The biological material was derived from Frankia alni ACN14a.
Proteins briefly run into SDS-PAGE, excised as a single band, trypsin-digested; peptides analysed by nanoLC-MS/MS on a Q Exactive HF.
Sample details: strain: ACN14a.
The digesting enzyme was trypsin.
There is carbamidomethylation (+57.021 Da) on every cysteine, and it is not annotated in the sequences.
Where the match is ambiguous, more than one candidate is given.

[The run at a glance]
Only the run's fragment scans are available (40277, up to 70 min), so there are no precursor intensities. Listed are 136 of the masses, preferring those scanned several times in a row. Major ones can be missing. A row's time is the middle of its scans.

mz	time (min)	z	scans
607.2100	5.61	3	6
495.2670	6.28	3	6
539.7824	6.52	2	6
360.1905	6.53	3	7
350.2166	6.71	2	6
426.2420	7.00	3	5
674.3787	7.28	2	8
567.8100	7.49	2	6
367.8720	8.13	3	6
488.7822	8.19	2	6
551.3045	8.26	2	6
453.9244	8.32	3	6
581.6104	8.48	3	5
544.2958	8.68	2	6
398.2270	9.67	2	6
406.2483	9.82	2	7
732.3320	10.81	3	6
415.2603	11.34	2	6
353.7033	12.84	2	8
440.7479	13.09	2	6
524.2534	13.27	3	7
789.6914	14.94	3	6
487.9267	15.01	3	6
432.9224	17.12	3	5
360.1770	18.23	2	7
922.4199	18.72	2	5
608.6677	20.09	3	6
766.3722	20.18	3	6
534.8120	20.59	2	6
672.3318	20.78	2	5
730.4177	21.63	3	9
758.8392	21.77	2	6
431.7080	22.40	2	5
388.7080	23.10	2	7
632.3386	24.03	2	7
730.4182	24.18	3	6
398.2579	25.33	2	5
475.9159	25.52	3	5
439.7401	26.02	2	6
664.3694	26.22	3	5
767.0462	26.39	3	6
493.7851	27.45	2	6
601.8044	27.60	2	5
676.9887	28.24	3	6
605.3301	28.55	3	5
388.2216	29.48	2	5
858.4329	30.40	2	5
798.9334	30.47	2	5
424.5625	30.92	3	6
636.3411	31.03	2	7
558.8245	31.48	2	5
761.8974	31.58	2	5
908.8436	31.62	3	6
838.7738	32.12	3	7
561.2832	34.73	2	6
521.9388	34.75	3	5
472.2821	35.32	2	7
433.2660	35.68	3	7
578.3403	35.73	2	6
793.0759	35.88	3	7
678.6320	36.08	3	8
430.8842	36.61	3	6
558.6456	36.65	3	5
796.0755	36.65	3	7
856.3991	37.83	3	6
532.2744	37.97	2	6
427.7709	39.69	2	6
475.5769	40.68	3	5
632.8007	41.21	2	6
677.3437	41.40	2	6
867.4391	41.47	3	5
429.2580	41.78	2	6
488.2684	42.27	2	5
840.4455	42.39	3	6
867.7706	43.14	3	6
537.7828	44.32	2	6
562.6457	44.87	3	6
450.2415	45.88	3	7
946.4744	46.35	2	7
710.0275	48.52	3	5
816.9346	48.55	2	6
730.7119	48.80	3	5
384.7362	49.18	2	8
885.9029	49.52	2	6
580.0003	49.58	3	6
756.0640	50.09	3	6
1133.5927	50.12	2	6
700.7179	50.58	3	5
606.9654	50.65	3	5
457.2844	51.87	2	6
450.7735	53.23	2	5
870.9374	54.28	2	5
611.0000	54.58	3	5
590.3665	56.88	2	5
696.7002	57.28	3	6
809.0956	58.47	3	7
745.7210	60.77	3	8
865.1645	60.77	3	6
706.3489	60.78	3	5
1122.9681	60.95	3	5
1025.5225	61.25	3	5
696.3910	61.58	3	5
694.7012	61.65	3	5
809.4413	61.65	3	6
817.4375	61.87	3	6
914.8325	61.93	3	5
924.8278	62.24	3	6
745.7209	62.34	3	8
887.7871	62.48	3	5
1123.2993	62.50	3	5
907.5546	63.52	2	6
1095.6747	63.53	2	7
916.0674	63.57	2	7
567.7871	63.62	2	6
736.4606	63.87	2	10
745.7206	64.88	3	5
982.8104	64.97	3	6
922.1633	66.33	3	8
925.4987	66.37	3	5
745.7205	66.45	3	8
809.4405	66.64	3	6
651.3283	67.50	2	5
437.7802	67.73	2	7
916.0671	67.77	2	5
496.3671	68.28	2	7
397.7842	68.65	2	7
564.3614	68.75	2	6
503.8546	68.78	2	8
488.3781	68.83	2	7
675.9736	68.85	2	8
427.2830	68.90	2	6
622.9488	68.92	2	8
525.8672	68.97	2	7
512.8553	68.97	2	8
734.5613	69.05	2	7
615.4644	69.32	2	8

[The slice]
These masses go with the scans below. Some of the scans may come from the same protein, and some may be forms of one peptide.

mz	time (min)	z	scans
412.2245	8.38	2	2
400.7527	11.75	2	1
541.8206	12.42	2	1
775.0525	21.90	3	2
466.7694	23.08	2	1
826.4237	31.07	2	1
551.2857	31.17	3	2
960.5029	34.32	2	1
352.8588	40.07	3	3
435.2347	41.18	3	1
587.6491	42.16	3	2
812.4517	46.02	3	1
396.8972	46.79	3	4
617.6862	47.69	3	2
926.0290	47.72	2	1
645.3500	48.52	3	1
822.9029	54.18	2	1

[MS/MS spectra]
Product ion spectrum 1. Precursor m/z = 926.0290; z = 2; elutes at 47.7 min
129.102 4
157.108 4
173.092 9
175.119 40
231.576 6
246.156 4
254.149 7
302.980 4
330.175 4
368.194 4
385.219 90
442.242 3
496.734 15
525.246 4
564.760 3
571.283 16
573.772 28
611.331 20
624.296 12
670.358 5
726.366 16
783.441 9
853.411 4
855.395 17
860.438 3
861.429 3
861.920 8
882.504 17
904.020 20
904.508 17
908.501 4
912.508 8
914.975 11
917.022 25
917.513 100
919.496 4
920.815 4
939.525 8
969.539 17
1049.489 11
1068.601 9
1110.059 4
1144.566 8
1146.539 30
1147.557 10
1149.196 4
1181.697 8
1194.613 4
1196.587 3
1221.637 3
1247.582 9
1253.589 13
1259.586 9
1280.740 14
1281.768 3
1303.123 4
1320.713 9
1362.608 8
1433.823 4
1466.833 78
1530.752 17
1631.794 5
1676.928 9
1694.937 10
Hits:
- RIDGEVLVGPNAVLATAR (confidence 99%)
From: Enzyme putative FAD/NAD(P)-binding domain (FRAAL4528, Q0RH63)
Annotation: 917.513 [p-NH3²⁺] | 385.219 [b3] | 1466.833 [y15] | 175.119 [y1] | 917.022 [p-H2O²⁺] | 611.331 [b12²⁺] | 969.539 [y10] | 882.504 [b8] | 571.283 [b5] | 1694.937 [y17] | 1676.928 [b17] | 1068.601 [y11] | 783.441 [b7] | 173.092 [int. AT] | 1320.713 [b13] | 1181.697 [y12] | 912.508 [y9] | 939.525 [b9] | 254.149 [int. VGP] | 670.358 [b6] | 157.108 [y1-H2O] | 368.194 [b3-NH3] | 246.156 [y2] | 330.175 [y3-NH3] | 1433.823 [b14] | 442.242 [b4] | 1221.637 [b12]

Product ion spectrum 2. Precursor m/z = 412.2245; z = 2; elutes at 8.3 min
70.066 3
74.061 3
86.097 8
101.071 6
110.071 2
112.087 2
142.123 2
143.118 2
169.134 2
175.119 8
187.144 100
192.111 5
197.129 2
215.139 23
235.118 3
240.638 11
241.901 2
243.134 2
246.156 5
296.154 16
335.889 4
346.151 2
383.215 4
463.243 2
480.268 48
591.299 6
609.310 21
Hits:
- TIEPHAR (confidence 99%)
From: Enzyme putative FAD/NAD(P)-binding domain (FRAAL4528, Q0RH63)
Annotation: 187.144 [a2] | 480.268 [y4] | 215.139 [b2] | 609.310 [y5] | 296.154 [y5-H2O²⁺] | 240.638 [y4²⁺] | 86.097 [Imm-L/I] | 175.119 [y1] | 591.299 [y5-H2O] | 246.156 [y2] | 383.215 [y3] | 74.061 [a1] | 235.118 [int. PH] | 70.066 [Imm-P] | 110.071 [Imm-H] | 243.134 [int. IE] | 463.243 [y4-NH3] | 112.087 [Imm-R-NH3] | 197.129 [b2-H2O]

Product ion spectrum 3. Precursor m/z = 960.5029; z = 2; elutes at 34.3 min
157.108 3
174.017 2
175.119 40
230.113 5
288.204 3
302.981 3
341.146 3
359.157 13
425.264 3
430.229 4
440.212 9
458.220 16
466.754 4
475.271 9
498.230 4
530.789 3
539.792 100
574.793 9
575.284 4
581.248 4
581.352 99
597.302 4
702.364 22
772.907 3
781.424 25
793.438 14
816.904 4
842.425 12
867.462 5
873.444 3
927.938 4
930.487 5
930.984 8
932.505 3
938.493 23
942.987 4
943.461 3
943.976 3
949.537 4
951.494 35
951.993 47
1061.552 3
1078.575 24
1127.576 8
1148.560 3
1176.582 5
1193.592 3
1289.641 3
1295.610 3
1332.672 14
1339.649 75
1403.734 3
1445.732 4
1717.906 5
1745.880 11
Hits:
- TGAEVIGVDERPDGVHLR (confidence 99%)
From: Enzyme putative FAD/NAD(P)-binding domain (FRAAL4528, Q0RH63)
Annotation: 539.792 [y9²⁺] | 581.352 [y5] | 1339.649 [b13] | 951.993 [p-NH3²⁺] | 175.119 [y1] | 951.494 [p-H2O²⁺] | 781.424 [y14²⁺] | 1078.575 [y9] | 458.220 [b5] | 793.438 [y7] | 1332.672 [y12-NH3] | 359.157 [b4] | 842.425 [b9] | 1745.880 [b17] | 440.212 [b5-H2O] | 1127.576 [b11] | 1176.582 [y10-NH3] | 230.113 [b3] | 1445.732 [y13-NH3] | 949.537 [y8] | 430.229 [a5] | 816.904 [b16²⁺] | 498.230 [int. DERP] | 597.302 [y10²⁺] | 1061.552 [y9-NH3] | 932.505 [y8-NH3] | 341.146 [b4-H2O] | 873.444 [b17²⁺] | 530.789 [y9-H2O²⁺] | 772.907 [y14-NH3²⁺] | 425.264 [y3] | 288.204 [y2] | 1193.592 [y10] | 157.108 [y1-H2O]

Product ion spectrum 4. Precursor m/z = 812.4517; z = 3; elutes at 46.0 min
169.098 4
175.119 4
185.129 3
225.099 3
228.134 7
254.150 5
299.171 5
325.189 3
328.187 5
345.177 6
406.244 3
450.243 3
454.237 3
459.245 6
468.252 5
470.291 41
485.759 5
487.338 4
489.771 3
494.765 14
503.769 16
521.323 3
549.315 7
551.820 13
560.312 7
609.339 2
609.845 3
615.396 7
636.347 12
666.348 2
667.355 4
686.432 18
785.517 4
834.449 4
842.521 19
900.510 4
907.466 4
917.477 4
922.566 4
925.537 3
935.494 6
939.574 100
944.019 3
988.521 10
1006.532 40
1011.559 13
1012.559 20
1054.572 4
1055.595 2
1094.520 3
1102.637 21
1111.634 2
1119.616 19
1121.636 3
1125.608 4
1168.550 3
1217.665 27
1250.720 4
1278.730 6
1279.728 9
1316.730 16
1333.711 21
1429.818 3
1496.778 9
Hits:
- GVAALHSPTTAIVDYPGVAQALRK (confidence 99%)
From: Enzyme putative FAD/NAD(P)-binding domain (FRAAL4528, Q0RH63)
Annotation: 939.574 [y9] | 470.291 [y9²⁺] | 1006.532 [b11] | 1217.665 [y11] | 1102.637 [y10] | 1333.711 [b14] | 1012.559 [y19²⁺] | 1119.616 [b12] | 842.521 [y8] | 686.432 [y6] | 503.769 [b11²⁺] | 1316.730 [y12] | 494.765 [b11-H2O²⁺] | 551.820 [y10²⁺] | 636.347 [b7] | 988.521 [b11-H2O] | 1496.778 [b15] | 228.134 [b3] | 560.312 [b12²⁺] | 615.396 [y5] | 549.315 [b6] | 459.245 [b10-H2O²⁺] | 935.494 [b10] | 299.171 [b4] | 328.187 [int. IVD] | 468.252 [b10²⁺] | 254.150 [int. PGV] | 900.510 [y17²⁺] | 487.338 [y4] | 917.477 [b10-H2O] | 667.355 [b14²⁺] | 834.449 [b9] | 185.129 [int. AL] | 944.019 [y18²⁺] | 225.099 [int. HS] | 521.323 [a6] | 1429.818 [y13] | 609.845 [b13²⁺] | 325.189 [int. PGVA] | 609.339 [y11²⁺]

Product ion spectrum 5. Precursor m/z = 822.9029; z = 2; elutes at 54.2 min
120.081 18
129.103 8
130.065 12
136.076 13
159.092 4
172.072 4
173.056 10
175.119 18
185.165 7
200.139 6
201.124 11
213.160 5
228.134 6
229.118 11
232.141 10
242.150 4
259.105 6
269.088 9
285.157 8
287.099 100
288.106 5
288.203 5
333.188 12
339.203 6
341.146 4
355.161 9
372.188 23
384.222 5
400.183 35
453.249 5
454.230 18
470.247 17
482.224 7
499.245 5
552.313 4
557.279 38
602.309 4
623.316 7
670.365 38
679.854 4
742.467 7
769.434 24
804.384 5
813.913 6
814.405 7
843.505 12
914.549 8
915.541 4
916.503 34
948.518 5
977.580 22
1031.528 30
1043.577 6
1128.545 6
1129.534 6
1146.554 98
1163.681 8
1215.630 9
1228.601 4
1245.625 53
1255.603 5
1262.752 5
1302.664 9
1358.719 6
Hits:
- DGNLVDDFVLSHTGR (confidence 99%)
From: Enzyme putative FAD/NAD(P)-binding domain (FRAAL4528, Q0RH63)
Annotation: 287.099 [b3] | 1146.554 [y10] | 1245.625 [y11] | 670.365 [y6] | 557.279 [y5] | 400.183 [b4] | 916.503 [y8] | 1031.528 [y9] | 769.434 [y7] | 372.188 [a4] | 175.119 [y1] | 120.081 [Imm-F] | 470.247 [y4] | 333.188 [y3] | 201.124 [int. LS] | 232.141 [y2] | 173.056 [b2] | 269.088 [b3-H2O] | 285.157 [int. GNL] | 185.165 [int. LV-CO] | 482.224 [b5-NH3] | 623.316 [y11²⁺] | 1128.545 [y10-H2O] | 200.139 [int. NL-CO] | 1129.534 [y10-NH3] | 228.134 [int. NL] | 1358.719 [y12] | 259.105 [a3] | 384.222 [int. GNLV] | 213.160 [int. LV] | 1228.601 [y11-NH3] | 172.072 [int. GN] | 679.854 [y12²⁺]

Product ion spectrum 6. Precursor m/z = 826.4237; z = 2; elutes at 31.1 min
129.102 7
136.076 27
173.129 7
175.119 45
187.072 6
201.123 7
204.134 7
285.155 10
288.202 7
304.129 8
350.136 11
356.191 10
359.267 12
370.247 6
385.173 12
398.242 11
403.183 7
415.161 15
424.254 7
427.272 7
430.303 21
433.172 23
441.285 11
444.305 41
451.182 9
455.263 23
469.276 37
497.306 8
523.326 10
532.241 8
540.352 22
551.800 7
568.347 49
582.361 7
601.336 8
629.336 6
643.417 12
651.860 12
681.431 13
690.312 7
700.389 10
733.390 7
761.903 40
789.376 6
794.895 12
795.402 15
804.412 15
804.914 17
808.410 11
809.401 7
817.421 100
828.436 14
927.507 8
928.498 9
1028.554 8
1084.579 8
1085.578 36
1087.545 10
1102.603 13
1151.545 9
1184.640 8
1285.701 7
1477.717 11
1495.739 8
Hits:
- EGYTVGTVQASDLRR (confidence 99%)
From: Enzyme putative FAD/NAD(P)-binding domain (FRAAL4528, Q0RH63)
Annotation: 817.421 [p-H2O²⁺] | 175.119 [y1] | 444.305 [y3] | 761.903 [y14²⁺] | 1085.578 [y10-NH3] | 136.076 [Imm-Y] | 433.172 [b4-H2O] | 828.436 [y7-NH3] | 1102.603 [y10] | 651.860 [y12²⁺] | 350.136 [b3] | 1477.717 [b14] | 451.182 [b4] | 1084.579 [y10-H2O] | 601.336 [y11²⁺] | 1028.554 [y9-NH3] | 532.241 [b5-H2O] | 1184.640 [y11-NH3] | 927.507 [y8-NH3] | 551.800 [y10²⁺] | 427.272 [y3-NH3] | 173.129 [int. TV-CO] | 1285.701 [y12-NH3] | 201.123 [int. TV] | 733.390 [y13²⁺] | 690.312 [b7-H2O] | 187.072 [b2] | 789.376 [b8-H2O] | 629.336 [y5-NH3]

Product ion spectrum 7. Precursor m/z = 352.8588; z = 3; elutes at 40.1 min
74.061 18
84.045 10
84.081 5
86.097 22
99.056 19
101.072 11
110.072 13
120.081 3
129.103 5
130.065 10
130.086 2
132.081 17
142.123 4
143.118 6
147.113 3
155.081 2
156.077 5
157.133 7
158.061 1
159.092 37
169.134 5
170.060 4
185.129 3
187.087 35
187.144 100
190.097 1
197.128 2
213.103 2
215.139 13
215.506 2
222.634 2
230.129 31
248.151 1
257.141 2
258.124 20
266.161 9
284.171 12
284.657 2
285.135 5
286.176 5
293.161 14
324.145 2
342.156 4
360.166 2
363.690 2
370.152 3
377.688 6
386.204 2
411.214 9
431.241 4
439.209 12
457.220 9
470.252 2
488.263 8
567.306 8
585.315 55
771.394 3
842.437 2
Hits:
- TLAWPGFHK (confidence 99%)
From: Enzyme putative FAD/NAD(P)-binding domain (FRAAL4528, Q0RH63)
Annotation: 187.144 [a2] | 585.315 [y5] | 159.092 [Imm-W] | 230.129 [int. AW-CO] | 86.097 [Imm-L/I] | 258.124 [int. AW] | 74.061 [y1²⁺] | 293.161 [y5²⁺] | 110.072 [Imm-H] | 215.139 [b2] | 284.171 [y2] | 439.209 [int. PGFH] | 266.161 [y2-H2O] | 488.263 [y4] | 157.133 [int. LA-CO] | 377.688 [y6-NH3²⁺] | 84.081 [Imm-K-NH3] | 286.176 [b3] | 285.135 [int. FH] | 129.103 [y1-H2O] | 342.156 [int. GFH] | 431.241 [y3] | 185.129 [int. LA] | 147.113 [y1] | 120.081 [Imm-F] | 771.394 [y6] | 257.141 [int. FH-CO] | 470.252 [y4-H2O] | 155.081 [int. PG] | 386.204 [y6²⁺] | 130.086 [y1-NH3] | 197.128 [b2-H2O] | 842.437 [y7]

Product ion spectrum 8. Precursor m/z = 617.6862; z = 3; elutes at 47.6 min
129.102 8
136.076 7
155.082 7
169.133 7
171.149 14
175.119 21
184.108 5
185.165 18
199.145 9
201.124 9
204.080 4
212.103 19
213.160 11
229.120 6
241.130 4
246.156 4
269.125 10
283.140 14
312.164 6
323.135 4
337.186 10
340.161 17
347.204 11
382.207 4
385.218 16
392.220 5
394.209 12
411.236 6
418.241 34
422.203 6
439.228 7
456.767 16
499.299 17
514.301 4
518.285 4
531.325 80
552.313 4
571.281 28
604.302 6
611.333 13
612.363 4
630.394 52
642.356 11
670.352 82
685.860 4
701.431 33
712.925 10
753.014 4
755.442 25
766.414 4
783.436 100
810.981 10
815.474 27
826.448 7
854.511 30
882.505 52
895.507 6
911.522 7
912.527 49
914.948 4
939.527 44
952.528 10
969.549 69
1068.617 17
Same neutral mass as scan 1, in a different charge state and at about the same time. Recurring here: scan 1's b8, b9, b12²⁺, y1, y2, y9, y10 and y11.
Hits:
- RIDGEVLVGPNAVLATAR (confidence 99%)
From: Enzyme putative FAD/NAD(P)-binding domain (FRAAL4528, Q0RH63)
Annotation: 783.436 [b7] | 670.352 [b6] | 531.325 [y5] | 969.549 [y10] | 630.394 [y6] | 882.505 [b8] | 912.527 [y9] | 939.527 [b9] | 418.241 [y4] | 701.431 [y7] | 854.511 [a8] | 571.281 [b5] | 815.474 [y8] | 755.442 [a7] | 175.119 [y1] | 212.103 [int. PN] | 185.165 [int. VL-CO] | 1068.617 [y11] | 340.161 [int. GPNA] | 456.767 [y9²⁺] | 385.218 [b3] | 283.140 [int. PNA] | 611.333 [b12²⁺] | 213.160 [int. VL] | 347.204 [y3] | 642.356 [a6] | 269.125 [int. GPN] | 952.528 [y10-NH3] | 201.124 [int. ID-CO] | 155.082 [int. GP] | 229.120 [int. ID] | 895.507 [y9-NH3] | 392.220 [b7²⁺] | 184.108 [b3-H2O²⁺] | 514.301 [y5-NH3] | 246.156 [y2] | 766.414 [b7-NH3] | 382.207 [int. PNAV]

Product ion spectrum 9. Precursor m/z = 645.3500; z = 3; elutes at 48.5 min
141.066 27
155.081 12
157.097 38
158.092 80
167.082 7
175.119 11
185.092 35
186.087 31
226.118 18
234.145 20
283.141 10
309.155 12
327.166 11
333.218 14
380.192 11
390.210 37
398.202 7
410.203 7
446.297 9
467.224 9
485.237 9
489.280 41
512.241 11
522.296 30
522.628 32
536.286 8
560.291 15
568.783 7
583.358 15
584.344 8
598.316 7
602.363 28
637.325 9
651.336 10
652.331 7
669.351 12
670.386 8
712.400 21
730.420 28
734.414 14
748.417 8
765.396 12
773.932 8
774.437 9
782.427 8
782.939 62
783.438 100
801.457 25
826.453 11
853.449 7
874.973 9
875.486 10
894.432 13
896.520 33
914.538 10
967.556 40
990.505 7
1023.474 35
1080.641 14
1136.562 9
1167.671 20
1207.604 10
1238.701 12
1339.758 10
Hits:
- NAPSPGATASLAIAEHIVSK (confidence 99%)
From: Enzyme putative FAD/NAD(P)-binding domain (FRAAL4528, Q0RH63)
Annotation: 783.438 [y7] | 158.092 [a2] | 782.939 [y16²⁺] | 967.556 [y9] | 157.097 [int. PS-CO] | 185.092 [int. PS] | 896.520 [y8] | 186.087 [b2] | 712.400 [y6] | 1167.671 [y11] | 234.145 [y2] | 226.118 [int. PGA] | 583.358 [y5] | 1080.641 [y10] | 734.414 [y15²⁺] | 333.218 [y3] | 1238.701 [y12] | 155.081 [int. PG] | 380.192 [int. EHI] | 826.453 [y17²⁺] | 327.166 [int. PGAT] | 283.141 [b3] | 1339.758 [y13] | 874.973 [y18²⁺] | 446.297 [y4] | 774.437 [y16-H2O²⁺ 13C] | 467.224 [b5] | 485.237 [int. PGATAS] | 670.386 [y13²⁺] | 773.932 [y16-H2O²⁺] | 584.344 [y11²⁺] | 398.202 [int. PGATA] | 410.203 [int. PSPGA] | 167.082 [int. PS-H2O]
Probably mixed in: VEHGLTQEELAQLVGASR/3 at m/z 646.34, with 175.119 [y1] | 390.210 [y4] | 489.280 [y5] | 536.286 [b5] | 602.363 [y6] | 730.420 [y7] | 801.457 [y8] | 894.432 [b8] | 914.538 [y9] | 1023.474 [b9] | 1136.562 [b10]

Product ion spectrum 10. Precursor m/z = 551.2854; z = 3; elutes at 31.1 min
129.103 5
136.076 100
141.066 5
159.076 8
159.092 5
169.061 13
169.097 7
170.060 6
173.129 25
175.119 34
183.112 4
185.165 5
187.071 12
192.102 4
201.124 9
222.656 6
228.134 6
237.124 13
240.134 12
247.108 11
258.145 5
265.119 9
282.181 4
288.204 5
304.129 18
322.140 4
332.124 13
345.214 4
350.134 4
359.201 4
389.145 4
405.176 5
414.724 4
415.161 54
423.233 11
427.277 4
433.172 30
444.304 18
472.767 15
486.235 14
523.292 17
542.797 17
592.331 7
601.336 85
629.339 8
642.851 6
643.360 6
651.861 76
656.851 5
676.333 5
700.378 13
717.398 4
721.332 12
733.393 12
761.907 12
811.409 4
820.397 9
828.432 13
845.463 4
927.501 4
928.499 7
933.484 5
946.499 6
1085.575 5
Same neutral mass as scan 6, in a different charge state and at about the same time. Shared peaks include scan 6's b2, b3, y1, y3, y11²⁺, y12²⁺, y13²⁺ and y14²⁺.
Hits:
- EGYTVGTVQASDLRR (confidence 99%)
From: Enzyme putative FAD/NAD(P)-binding domain (FRAAL4528, Q0RH63)
Annotation: 136.076 [Imm-Y] | 601.336 [y11²⁺] | 651.861 [y12²⁺] | 175.119 [y1] | 433.172 [b4-H2O] | 173.129 [int. TV-CO] | 444.304 [y3] | 523.292 [y9²⁺] | 542.797 [y10-H2O²⁺] | 472.767 [y8²⁺] | 700.378 [y6-NH3] | 332.124 [b3-H2O] | 828.432 [y7-NH3] | 237.124 [int. YT-CO] | 169.061 [b2-H2O] | 240.134 [int. TVG-H2O] | 761.907 [y14²⁺] | 733.393 [y13²⁺] | 187.071 [b2] | 423.233 [y7²⁺] | 247.108 [int. YT-H2O] | 265.119 [int. YT] | 201.124 [int. TV] | 159.076 [a2] | 629.339 [y5-NH3] | 592.331 [y11-H2O²⁺] | 228.134 [int. VQ] | 222.656 [y3²⁺] | 642.851 [y12-H2O²⁺] | 1085.575 [y10-NH3] | 258.145 [int. TVG] | 717.398 [y6] | 359.201 [y6²⁺] | 927.501 [y8-NH3] | 414.724 [y7-NH3²⁺] | 845.463 [y7] | 183.112 [int. TV-H2O] | 350.134 [b3] | 427.277 [y3-NH3] | 322.140 [a3]

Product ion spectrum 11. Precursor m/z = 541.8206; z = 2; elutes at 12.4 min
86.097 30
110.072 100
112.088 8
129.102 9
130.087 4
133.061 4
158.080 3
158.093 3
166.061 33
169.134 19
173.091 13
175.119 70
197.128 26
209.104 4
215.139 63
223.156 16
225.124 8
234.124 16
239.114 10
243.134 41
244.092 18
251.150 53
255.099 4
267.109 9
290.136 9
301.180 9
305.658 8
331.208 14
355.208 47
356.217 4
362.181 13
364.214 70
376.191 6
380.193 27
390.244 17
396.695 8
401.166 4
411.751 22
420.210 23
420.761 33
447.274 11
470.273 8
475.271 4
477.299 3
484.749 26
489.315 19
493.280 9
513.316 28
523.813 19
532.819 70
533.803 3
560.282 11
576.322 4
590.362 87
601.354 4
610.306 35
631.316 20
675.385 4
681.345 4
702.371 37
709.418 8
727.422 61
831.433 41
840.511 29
Hits:
- EILHTVSKR (confidence 99%)
From: Enzyme putative FAD/NAD(P)-binding domain (FRAAL4528, Q0RH63)
Annotation: 110.072 [Imm-H] | 590.362 [y5] | 364.214 [y6²⁺] | 532.819 [p-H2O²⁺] | 175.119 [y1] | 215.139 [a2] | 727.422 [y6] | 251.150 [int. LH] | 355.208 [y6-H2O²⁺] | 243.134 [b2] | 420.761 [y7²⁺] | 86.097 [Imm-L/I] | 840.511 [y7] | 411.751 [y7-H2O²⁺] | 489.315 [y4] | 390.244 [y3] | 223.156 [int. LH-CO] | 239.114 [int. HT] | 493.280 [b4] | 112.088 [Imm-R-NH3] | 709.418 [y6-H2O] | 225.124 [b2-H2O] | 475.271 [b4-H2O] | 356.217 [b3] | 675.385 [b6-H2O] | 477.299 [y8²⁺] | 158.093 [y1-NH3]

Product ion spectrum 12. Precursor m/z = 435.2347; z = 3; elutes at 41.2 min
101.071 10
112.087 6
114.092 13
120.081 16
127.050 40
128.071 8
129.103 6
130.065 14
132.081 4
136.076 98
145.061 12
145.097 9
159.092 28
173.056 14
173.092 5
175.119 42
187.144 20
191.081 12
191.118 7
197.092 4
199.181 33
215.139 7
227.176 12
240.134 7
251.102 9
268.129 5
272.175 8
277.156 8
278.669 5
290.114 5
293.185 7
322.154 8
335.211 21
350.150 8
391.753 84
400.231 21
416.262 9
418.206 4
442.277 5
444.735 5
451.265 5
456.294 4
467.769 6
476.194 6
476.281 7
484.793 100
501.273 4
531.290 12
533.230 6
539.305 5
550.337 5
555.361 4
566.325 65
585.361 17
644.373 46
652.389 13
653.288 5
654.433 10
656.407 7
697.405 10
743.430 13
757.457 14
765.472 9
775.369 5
Hits:
- GDYWLLRPQR (confidence 99%)
From: Enzyme putative FAD/NAD(P)-binding domain (FRAAL4528, Q0RH63)
Annotation: 484.793 [y7²⁺] | 136.076 [Imm-Y] | 391.753 [y6²⁺] | 566.325 [y8²⁺] | 175.119 [y1] | 199.181 [int. LL-CO] | 159.092 [Imm-W] | 335.211 [y5²⁺] | 400.231 [y3] | 173.056 [b2] | 652.389 [y5-NH3] | 227.176 [int. LL] | 145.061 [a2] | 101.071 [Imm-Q] | 765.472 [y6-NH3] | 322.154 [int. YW-CO] | 350.150 [int. YW] | 476.281 [y7-NH3²⁺] | 112.087 [Imm-R-NH3] | 539.305 [y4-NH3] | 278.669 [y4²⁺]

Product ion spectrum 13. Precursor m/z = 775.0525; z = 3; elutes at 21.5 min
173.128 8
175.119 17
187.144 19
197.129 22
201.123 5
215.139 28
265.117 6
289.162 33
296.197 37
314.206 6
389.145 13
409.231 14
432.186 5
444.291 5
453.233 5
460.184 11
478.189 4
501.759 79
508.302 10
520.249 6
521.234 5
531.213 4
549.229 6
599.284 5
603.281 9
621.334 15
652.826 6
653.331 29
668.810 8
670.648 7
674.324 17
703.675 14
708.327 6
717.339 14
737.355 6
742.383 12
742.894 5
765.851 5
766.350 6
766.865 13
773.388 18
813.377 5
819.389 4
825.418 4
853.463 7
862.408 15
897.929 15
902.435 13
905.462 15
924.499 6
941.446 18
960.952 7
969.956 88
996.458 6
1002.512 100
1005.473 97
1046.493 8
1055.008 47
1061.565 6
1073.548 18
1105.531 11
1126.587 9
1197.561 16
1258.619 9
Hits:
- LTVAGSASARPN(deam)GTHEVAAQDGGR (confidence 95%)
From: Enzyme putative FAD/NAD(P)-binding domain (FRAAL4528, Q0RH63)
Annotation: 1005.473 [y21²⁺] | 969.956 [y20²⁺] | 1055.008 [y22²⁺] | 296.197 [b3-H2O] | 289.162 [y3] | 215.139 [b2] | 197.129 [b2-H2O] | 187.144 [a2] | 773.388 [y8] | 941.446 [y19²⁺] | 674.324 [y7] | 175.119 [y1] | 1197.561 [y12] | 897.929 [y18²⁺] | 862.408 [y17²⁺] | 703.675 [y22³⁺] | 902.435 [y9] | 1105.531 [y23²⁺] | 603.281 [y6] | 1126.587 [b12] | 173.128 [int. TV-CO] | 670.648 [y21³⁺] | 960.952 [y20-H2O²⁺] | 314.206 [b3] | 520.249 [y10²⁺] | 996.458 [y21-H2O²⁺] | 737.355 [y23³⁺] | 201.123 [int. TV] | 599.284 [y12²⁺] | 825.418 [b17²⁺]

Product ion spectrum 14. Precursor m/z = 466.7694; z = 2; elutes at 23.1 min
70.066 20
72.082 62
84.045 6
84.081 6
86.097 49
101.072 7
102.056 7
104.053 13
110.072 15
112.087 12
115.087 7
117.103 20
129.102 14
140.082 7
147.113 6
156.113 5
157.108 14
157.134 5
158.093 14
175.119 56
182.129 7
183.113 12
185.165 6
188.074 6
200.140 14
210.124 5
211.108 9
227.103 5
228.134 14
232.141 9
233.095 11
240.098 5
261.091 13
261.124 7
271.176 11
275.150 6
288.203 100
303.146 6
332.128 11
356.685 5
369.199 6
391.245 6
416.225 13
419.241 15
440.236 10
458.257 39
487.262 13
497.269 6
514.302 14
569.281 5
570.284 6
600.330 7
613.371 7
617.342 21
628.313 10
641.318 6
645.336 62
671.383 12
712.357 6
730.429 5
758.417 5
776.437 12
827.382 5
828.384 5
Hits:
- RYVPELR (confidence 99%)
From: Enzyme putative FAD/NAD(P)-binding domain (FRAAL4528, Q0RH63)
Annotation: 288.203 [y2] | 645.336 [b5] | 72.082 [Imm-V] | 175.119 [y1] | 86.097 [Imm-L/I] | 458.257 [p-NH3²⁺] | 617.342 [a5] | 70.066 [Imm-P] | 419.241 [b3] | 157.108 [y1-H2O] | 514.302 [y4] | 158.093 [y1-NH3] | 776.437 [y6] | 112.087 [Imm-R-NH3] | 271.176 [y2-NH3] | 628.313 [b5-NH3] | 613.371 [y5] | 102.056 [Imm-E] | 303.146 [b2-NH3] | 497.269 [y4-NH3] | 84.045 [Imm-E-H2O] | 391.245 [a3] | 730.429 [a6] | 758.417 [b6] | 227.103 [int. PE]

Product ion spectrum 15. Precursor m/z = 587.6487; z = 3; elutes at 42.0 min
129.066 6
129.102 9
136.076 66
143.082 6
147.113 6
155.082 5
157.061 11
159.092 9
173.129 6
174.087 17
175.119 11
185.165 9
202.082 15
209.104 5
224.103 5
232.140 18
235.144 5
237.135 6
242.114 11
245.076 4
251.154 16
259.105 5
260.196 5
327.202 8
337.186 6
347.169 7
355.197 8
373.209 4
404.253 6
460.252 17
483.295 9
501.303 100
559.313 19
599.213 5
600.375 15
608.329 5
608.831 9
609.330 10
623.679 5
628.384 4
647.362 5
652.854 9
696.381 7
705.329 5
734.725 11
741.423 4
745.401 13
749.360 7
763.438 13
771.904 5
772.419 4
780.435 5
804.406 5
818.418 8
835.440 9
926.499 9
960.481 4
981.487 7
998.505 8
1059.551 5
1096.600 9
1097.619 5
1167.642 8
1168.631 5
Hits:
- NSGVVHAGLYYVPGSLK (confidence 99%)
From: Enzyme putative FAD/NAD(P)-binding domain (FRAAL4528, Q0RH63)
Annotation: 501.303 [y5] | 136.076 [Imm-Y] | 174.087 [a2] | 251.154 [y5²⁺] | 600.375 [y6] | 202.082 [b2] | 763.438 [y7] | 242.114 [int. PGS] | 926.499 [y8] | 652.854 [y12²⁺] | 1096.600 [y10] | 835.440 [b9] | 483.295 [y5-H2O] | 129.102 [y1-H2O] | 998.505 [b10] | 1167.642 [y11] | 355.197 [int. PGSL] | 818.418 [b9-NH3] | 981.487 [b10-NH3] | 147.113 [y1] | 404.253 [y4] | 129.066 [int. AG] | 237.135 [int. VH] | 780.435 [y15²⁺] | 209.104 [int. HA] | 260.196 [y2] | 224.103 [int. PGS-H2O] | 705.329 [b8-NH3] | 155.082 [int. PG] | 259.105 [b3]

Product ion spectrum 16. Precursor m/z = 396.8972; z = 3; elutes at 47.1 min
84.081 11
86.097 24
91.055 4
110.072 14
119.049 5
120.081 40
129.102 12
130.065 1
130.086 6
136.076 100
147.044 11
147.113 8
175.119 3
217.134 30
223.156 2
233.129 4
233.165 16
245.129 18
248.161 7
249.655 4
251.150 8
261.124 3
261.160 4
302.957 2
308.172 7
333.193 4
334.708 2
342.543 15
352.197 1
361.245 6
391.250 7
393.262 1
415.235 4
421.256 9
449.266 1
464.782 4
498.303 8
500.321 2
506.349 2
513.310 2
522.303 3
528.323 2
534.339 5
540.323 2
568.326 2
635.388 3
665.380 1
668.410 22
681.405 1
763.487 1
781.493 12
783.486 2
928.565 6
Hits:
- YPFLGIHLTK (confidence 99%)
From: Enzyme putative FAD/NAD(P)-binding domain (FRAAL4528, Q0RH63)
Annotation: 136.076 [Imm-Y] | 120.081 [Imm-F] | 217.134 [int. PF-CO] | 86.097 [Imm-L/I] | 668.410 [y6] | 245.129 [int. PF] | 233.165 [int. FL-CO] | 342.543 [y9³⁺] | 110.072 [Imm-H] | 781.493 [y7] | 129.102 [y1-H2O] | 84.081 [Imm-K-NH3] | 421.256 [int. LGIH] | 147.113 [y1] | 498.303 [y4] | 251.150 [int. IH] | 308.172 [int. GIH] | 391.250 [y7²⁺] | 248.161 [y2] | 928.565 [y8] | 361.245 [y3] | 130.086 [y1-NH3] | 233.129 [a2] | 249.655 [y4²⁺] | 464.782 [y8²⁺] | 415.235 [int. PFLG] | 261.160 [int. FL] | 261.124 [b2] | 334.708 [y6²⁺] | 223.156 [int. IH-CO] | 513.310 [y9²⁺] | 665.380 [int. PFLGIH] | 352.197 [int. HLT] | 763.487 [y7-H2O]

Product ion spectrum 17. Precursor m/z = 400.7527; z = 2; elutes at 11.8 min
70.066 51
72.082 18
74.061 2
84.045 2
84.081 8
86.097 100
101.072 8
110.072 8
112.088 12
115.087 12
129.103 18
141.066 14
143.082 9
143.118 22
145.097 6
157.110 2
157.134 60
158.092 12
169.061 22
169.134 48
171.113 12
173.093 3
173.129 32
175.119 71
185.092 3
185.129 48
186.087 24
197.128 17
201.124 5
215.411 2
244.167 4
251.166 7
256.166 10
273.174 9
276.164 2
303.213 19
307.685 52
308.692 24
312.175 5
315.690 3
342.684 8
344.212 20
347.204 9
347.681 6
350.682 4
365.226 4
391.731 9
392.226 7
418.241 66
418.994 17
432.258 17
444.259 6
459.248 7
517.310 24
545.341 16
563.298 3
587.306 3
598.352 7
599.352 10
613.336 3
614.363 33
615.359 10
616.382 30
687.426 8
Hits:
- LAAIEKR (confidence 99%)
From: Enzyme putative FAD/NAD(P)-binding domain (FRAAL4528, Q0RH63)
Annotation: 86.097 [Imm-L/I] | 175.119 [y1] | 157.134 [a2] | 185.129 [b2] | 616.382 [y5] | 308.692 [y5²⁺] | 344.212 [y6²⁺] | 303.213 [y2] | 432.258 [y3] | 545.341 [y4] | 112.088 [Imm-R-NH3] | 115.087 [int. AA-CO] | 158.092 [y1-NH3] | 599.352 [y5-NH3] | 256.166 [b3] | 273.174 [y4²⁺] | 143.082 [int. AA] | 84.081 [Imm-K-NH3] | 157.110 [y1-H2O] | 84.045 [Imm-E-H2O]

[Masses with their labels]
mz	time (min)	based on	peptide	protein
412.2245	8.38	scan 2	TIEPHAR	Enzyme putative FAD/NAD(P)-binding domain (Q0RH63)
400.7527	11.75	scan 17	LAAIEKR	Enzyme putative FAD/NAD(P)-binding domain (Q0RH63)
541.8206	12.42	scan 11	EILHTVSKR	Enzyme putative FAD/NAD(P)-binding domain (Q0RH63)
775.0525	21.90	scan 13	LTVAGSASARPN(deam)GTHEVAAQDGGR	Enzyme putative FAD/NAD(P)-binding domain (Q0RH63)
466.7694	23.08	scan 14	RYVPELR	Enzyme putative FAD/NAD(P)-binding domain (Q0RH63)
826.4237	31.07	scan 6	EGYTVGTVQASDLRR	Enzyme putative FAD/NAD(P)-binding domain (Q0RH63)
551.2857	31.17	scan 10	EGYTVGTVQASDLRR	Enzyme putative FAD/NAD(P)-binding domain (Q0RH63)
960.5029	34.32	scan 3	TGAEVIGVDERPDGVHLR	Enzyme putative FAD/NAD(P)-binding domain (Q0RH63)
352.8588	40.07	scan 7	TLAWPGFHK	Enzyme putative FAD/NAD(P)-binding domain (Q0RH63)
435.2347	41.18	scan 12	GDYWLLRPQR	Enzyme putative FAD/NAD(P)-binding domain (Q0RH63)
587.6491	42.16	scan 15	NSGVVHAGLYYVPGSLK	Enzyme putative FAD/NAD(P)-binding domain (Q0RH63)
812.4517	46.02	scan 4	GVAALHSPTTAIVDYPGVAQALRK	Enzyme putative FAD/NAD(P)-binding domain (Q0RH63)
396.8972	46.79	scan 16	YPFLGIHLTK	Enzyme putative FAD/NAD(P)-binding domain (Q0RH63)
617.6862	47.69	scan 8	RIDGEVLVGPNAVLATAR	Enzyme putative FAD/NAD(P)-binding domain (Q0RH63)
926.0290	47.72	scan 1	RIDGEVLVGPNAVLATAR	Enzyme putative FAD/NAD(P)-binding domain (Q0RH63)
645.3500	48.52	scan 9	NAPSPGATASLAIAEHIVSK	Enzyme putative FAD/NAD(P)-binding domain (Q0RH63)
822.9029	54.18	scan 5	DGNLVDDFVLSHTGR	Enzyme putative FAD/NAD(P)-binding domain (Q0RH63)

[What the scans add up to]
- Scans 1, 2, 3, 4, 5, 6, 7, 8, 9, 10, 11, 12, 13, 14, 15, 16 and 17: 15 peptides of Enzyme putative FAD/NAD(P)-binding domain (FRAAL4528, Q0RH63). These scans cover residues 16-32, 72-78, 97-127, 138-179, 221-230, 246-297, 309-317, 325-331, 350-364 and 370-389 of its 396 residues.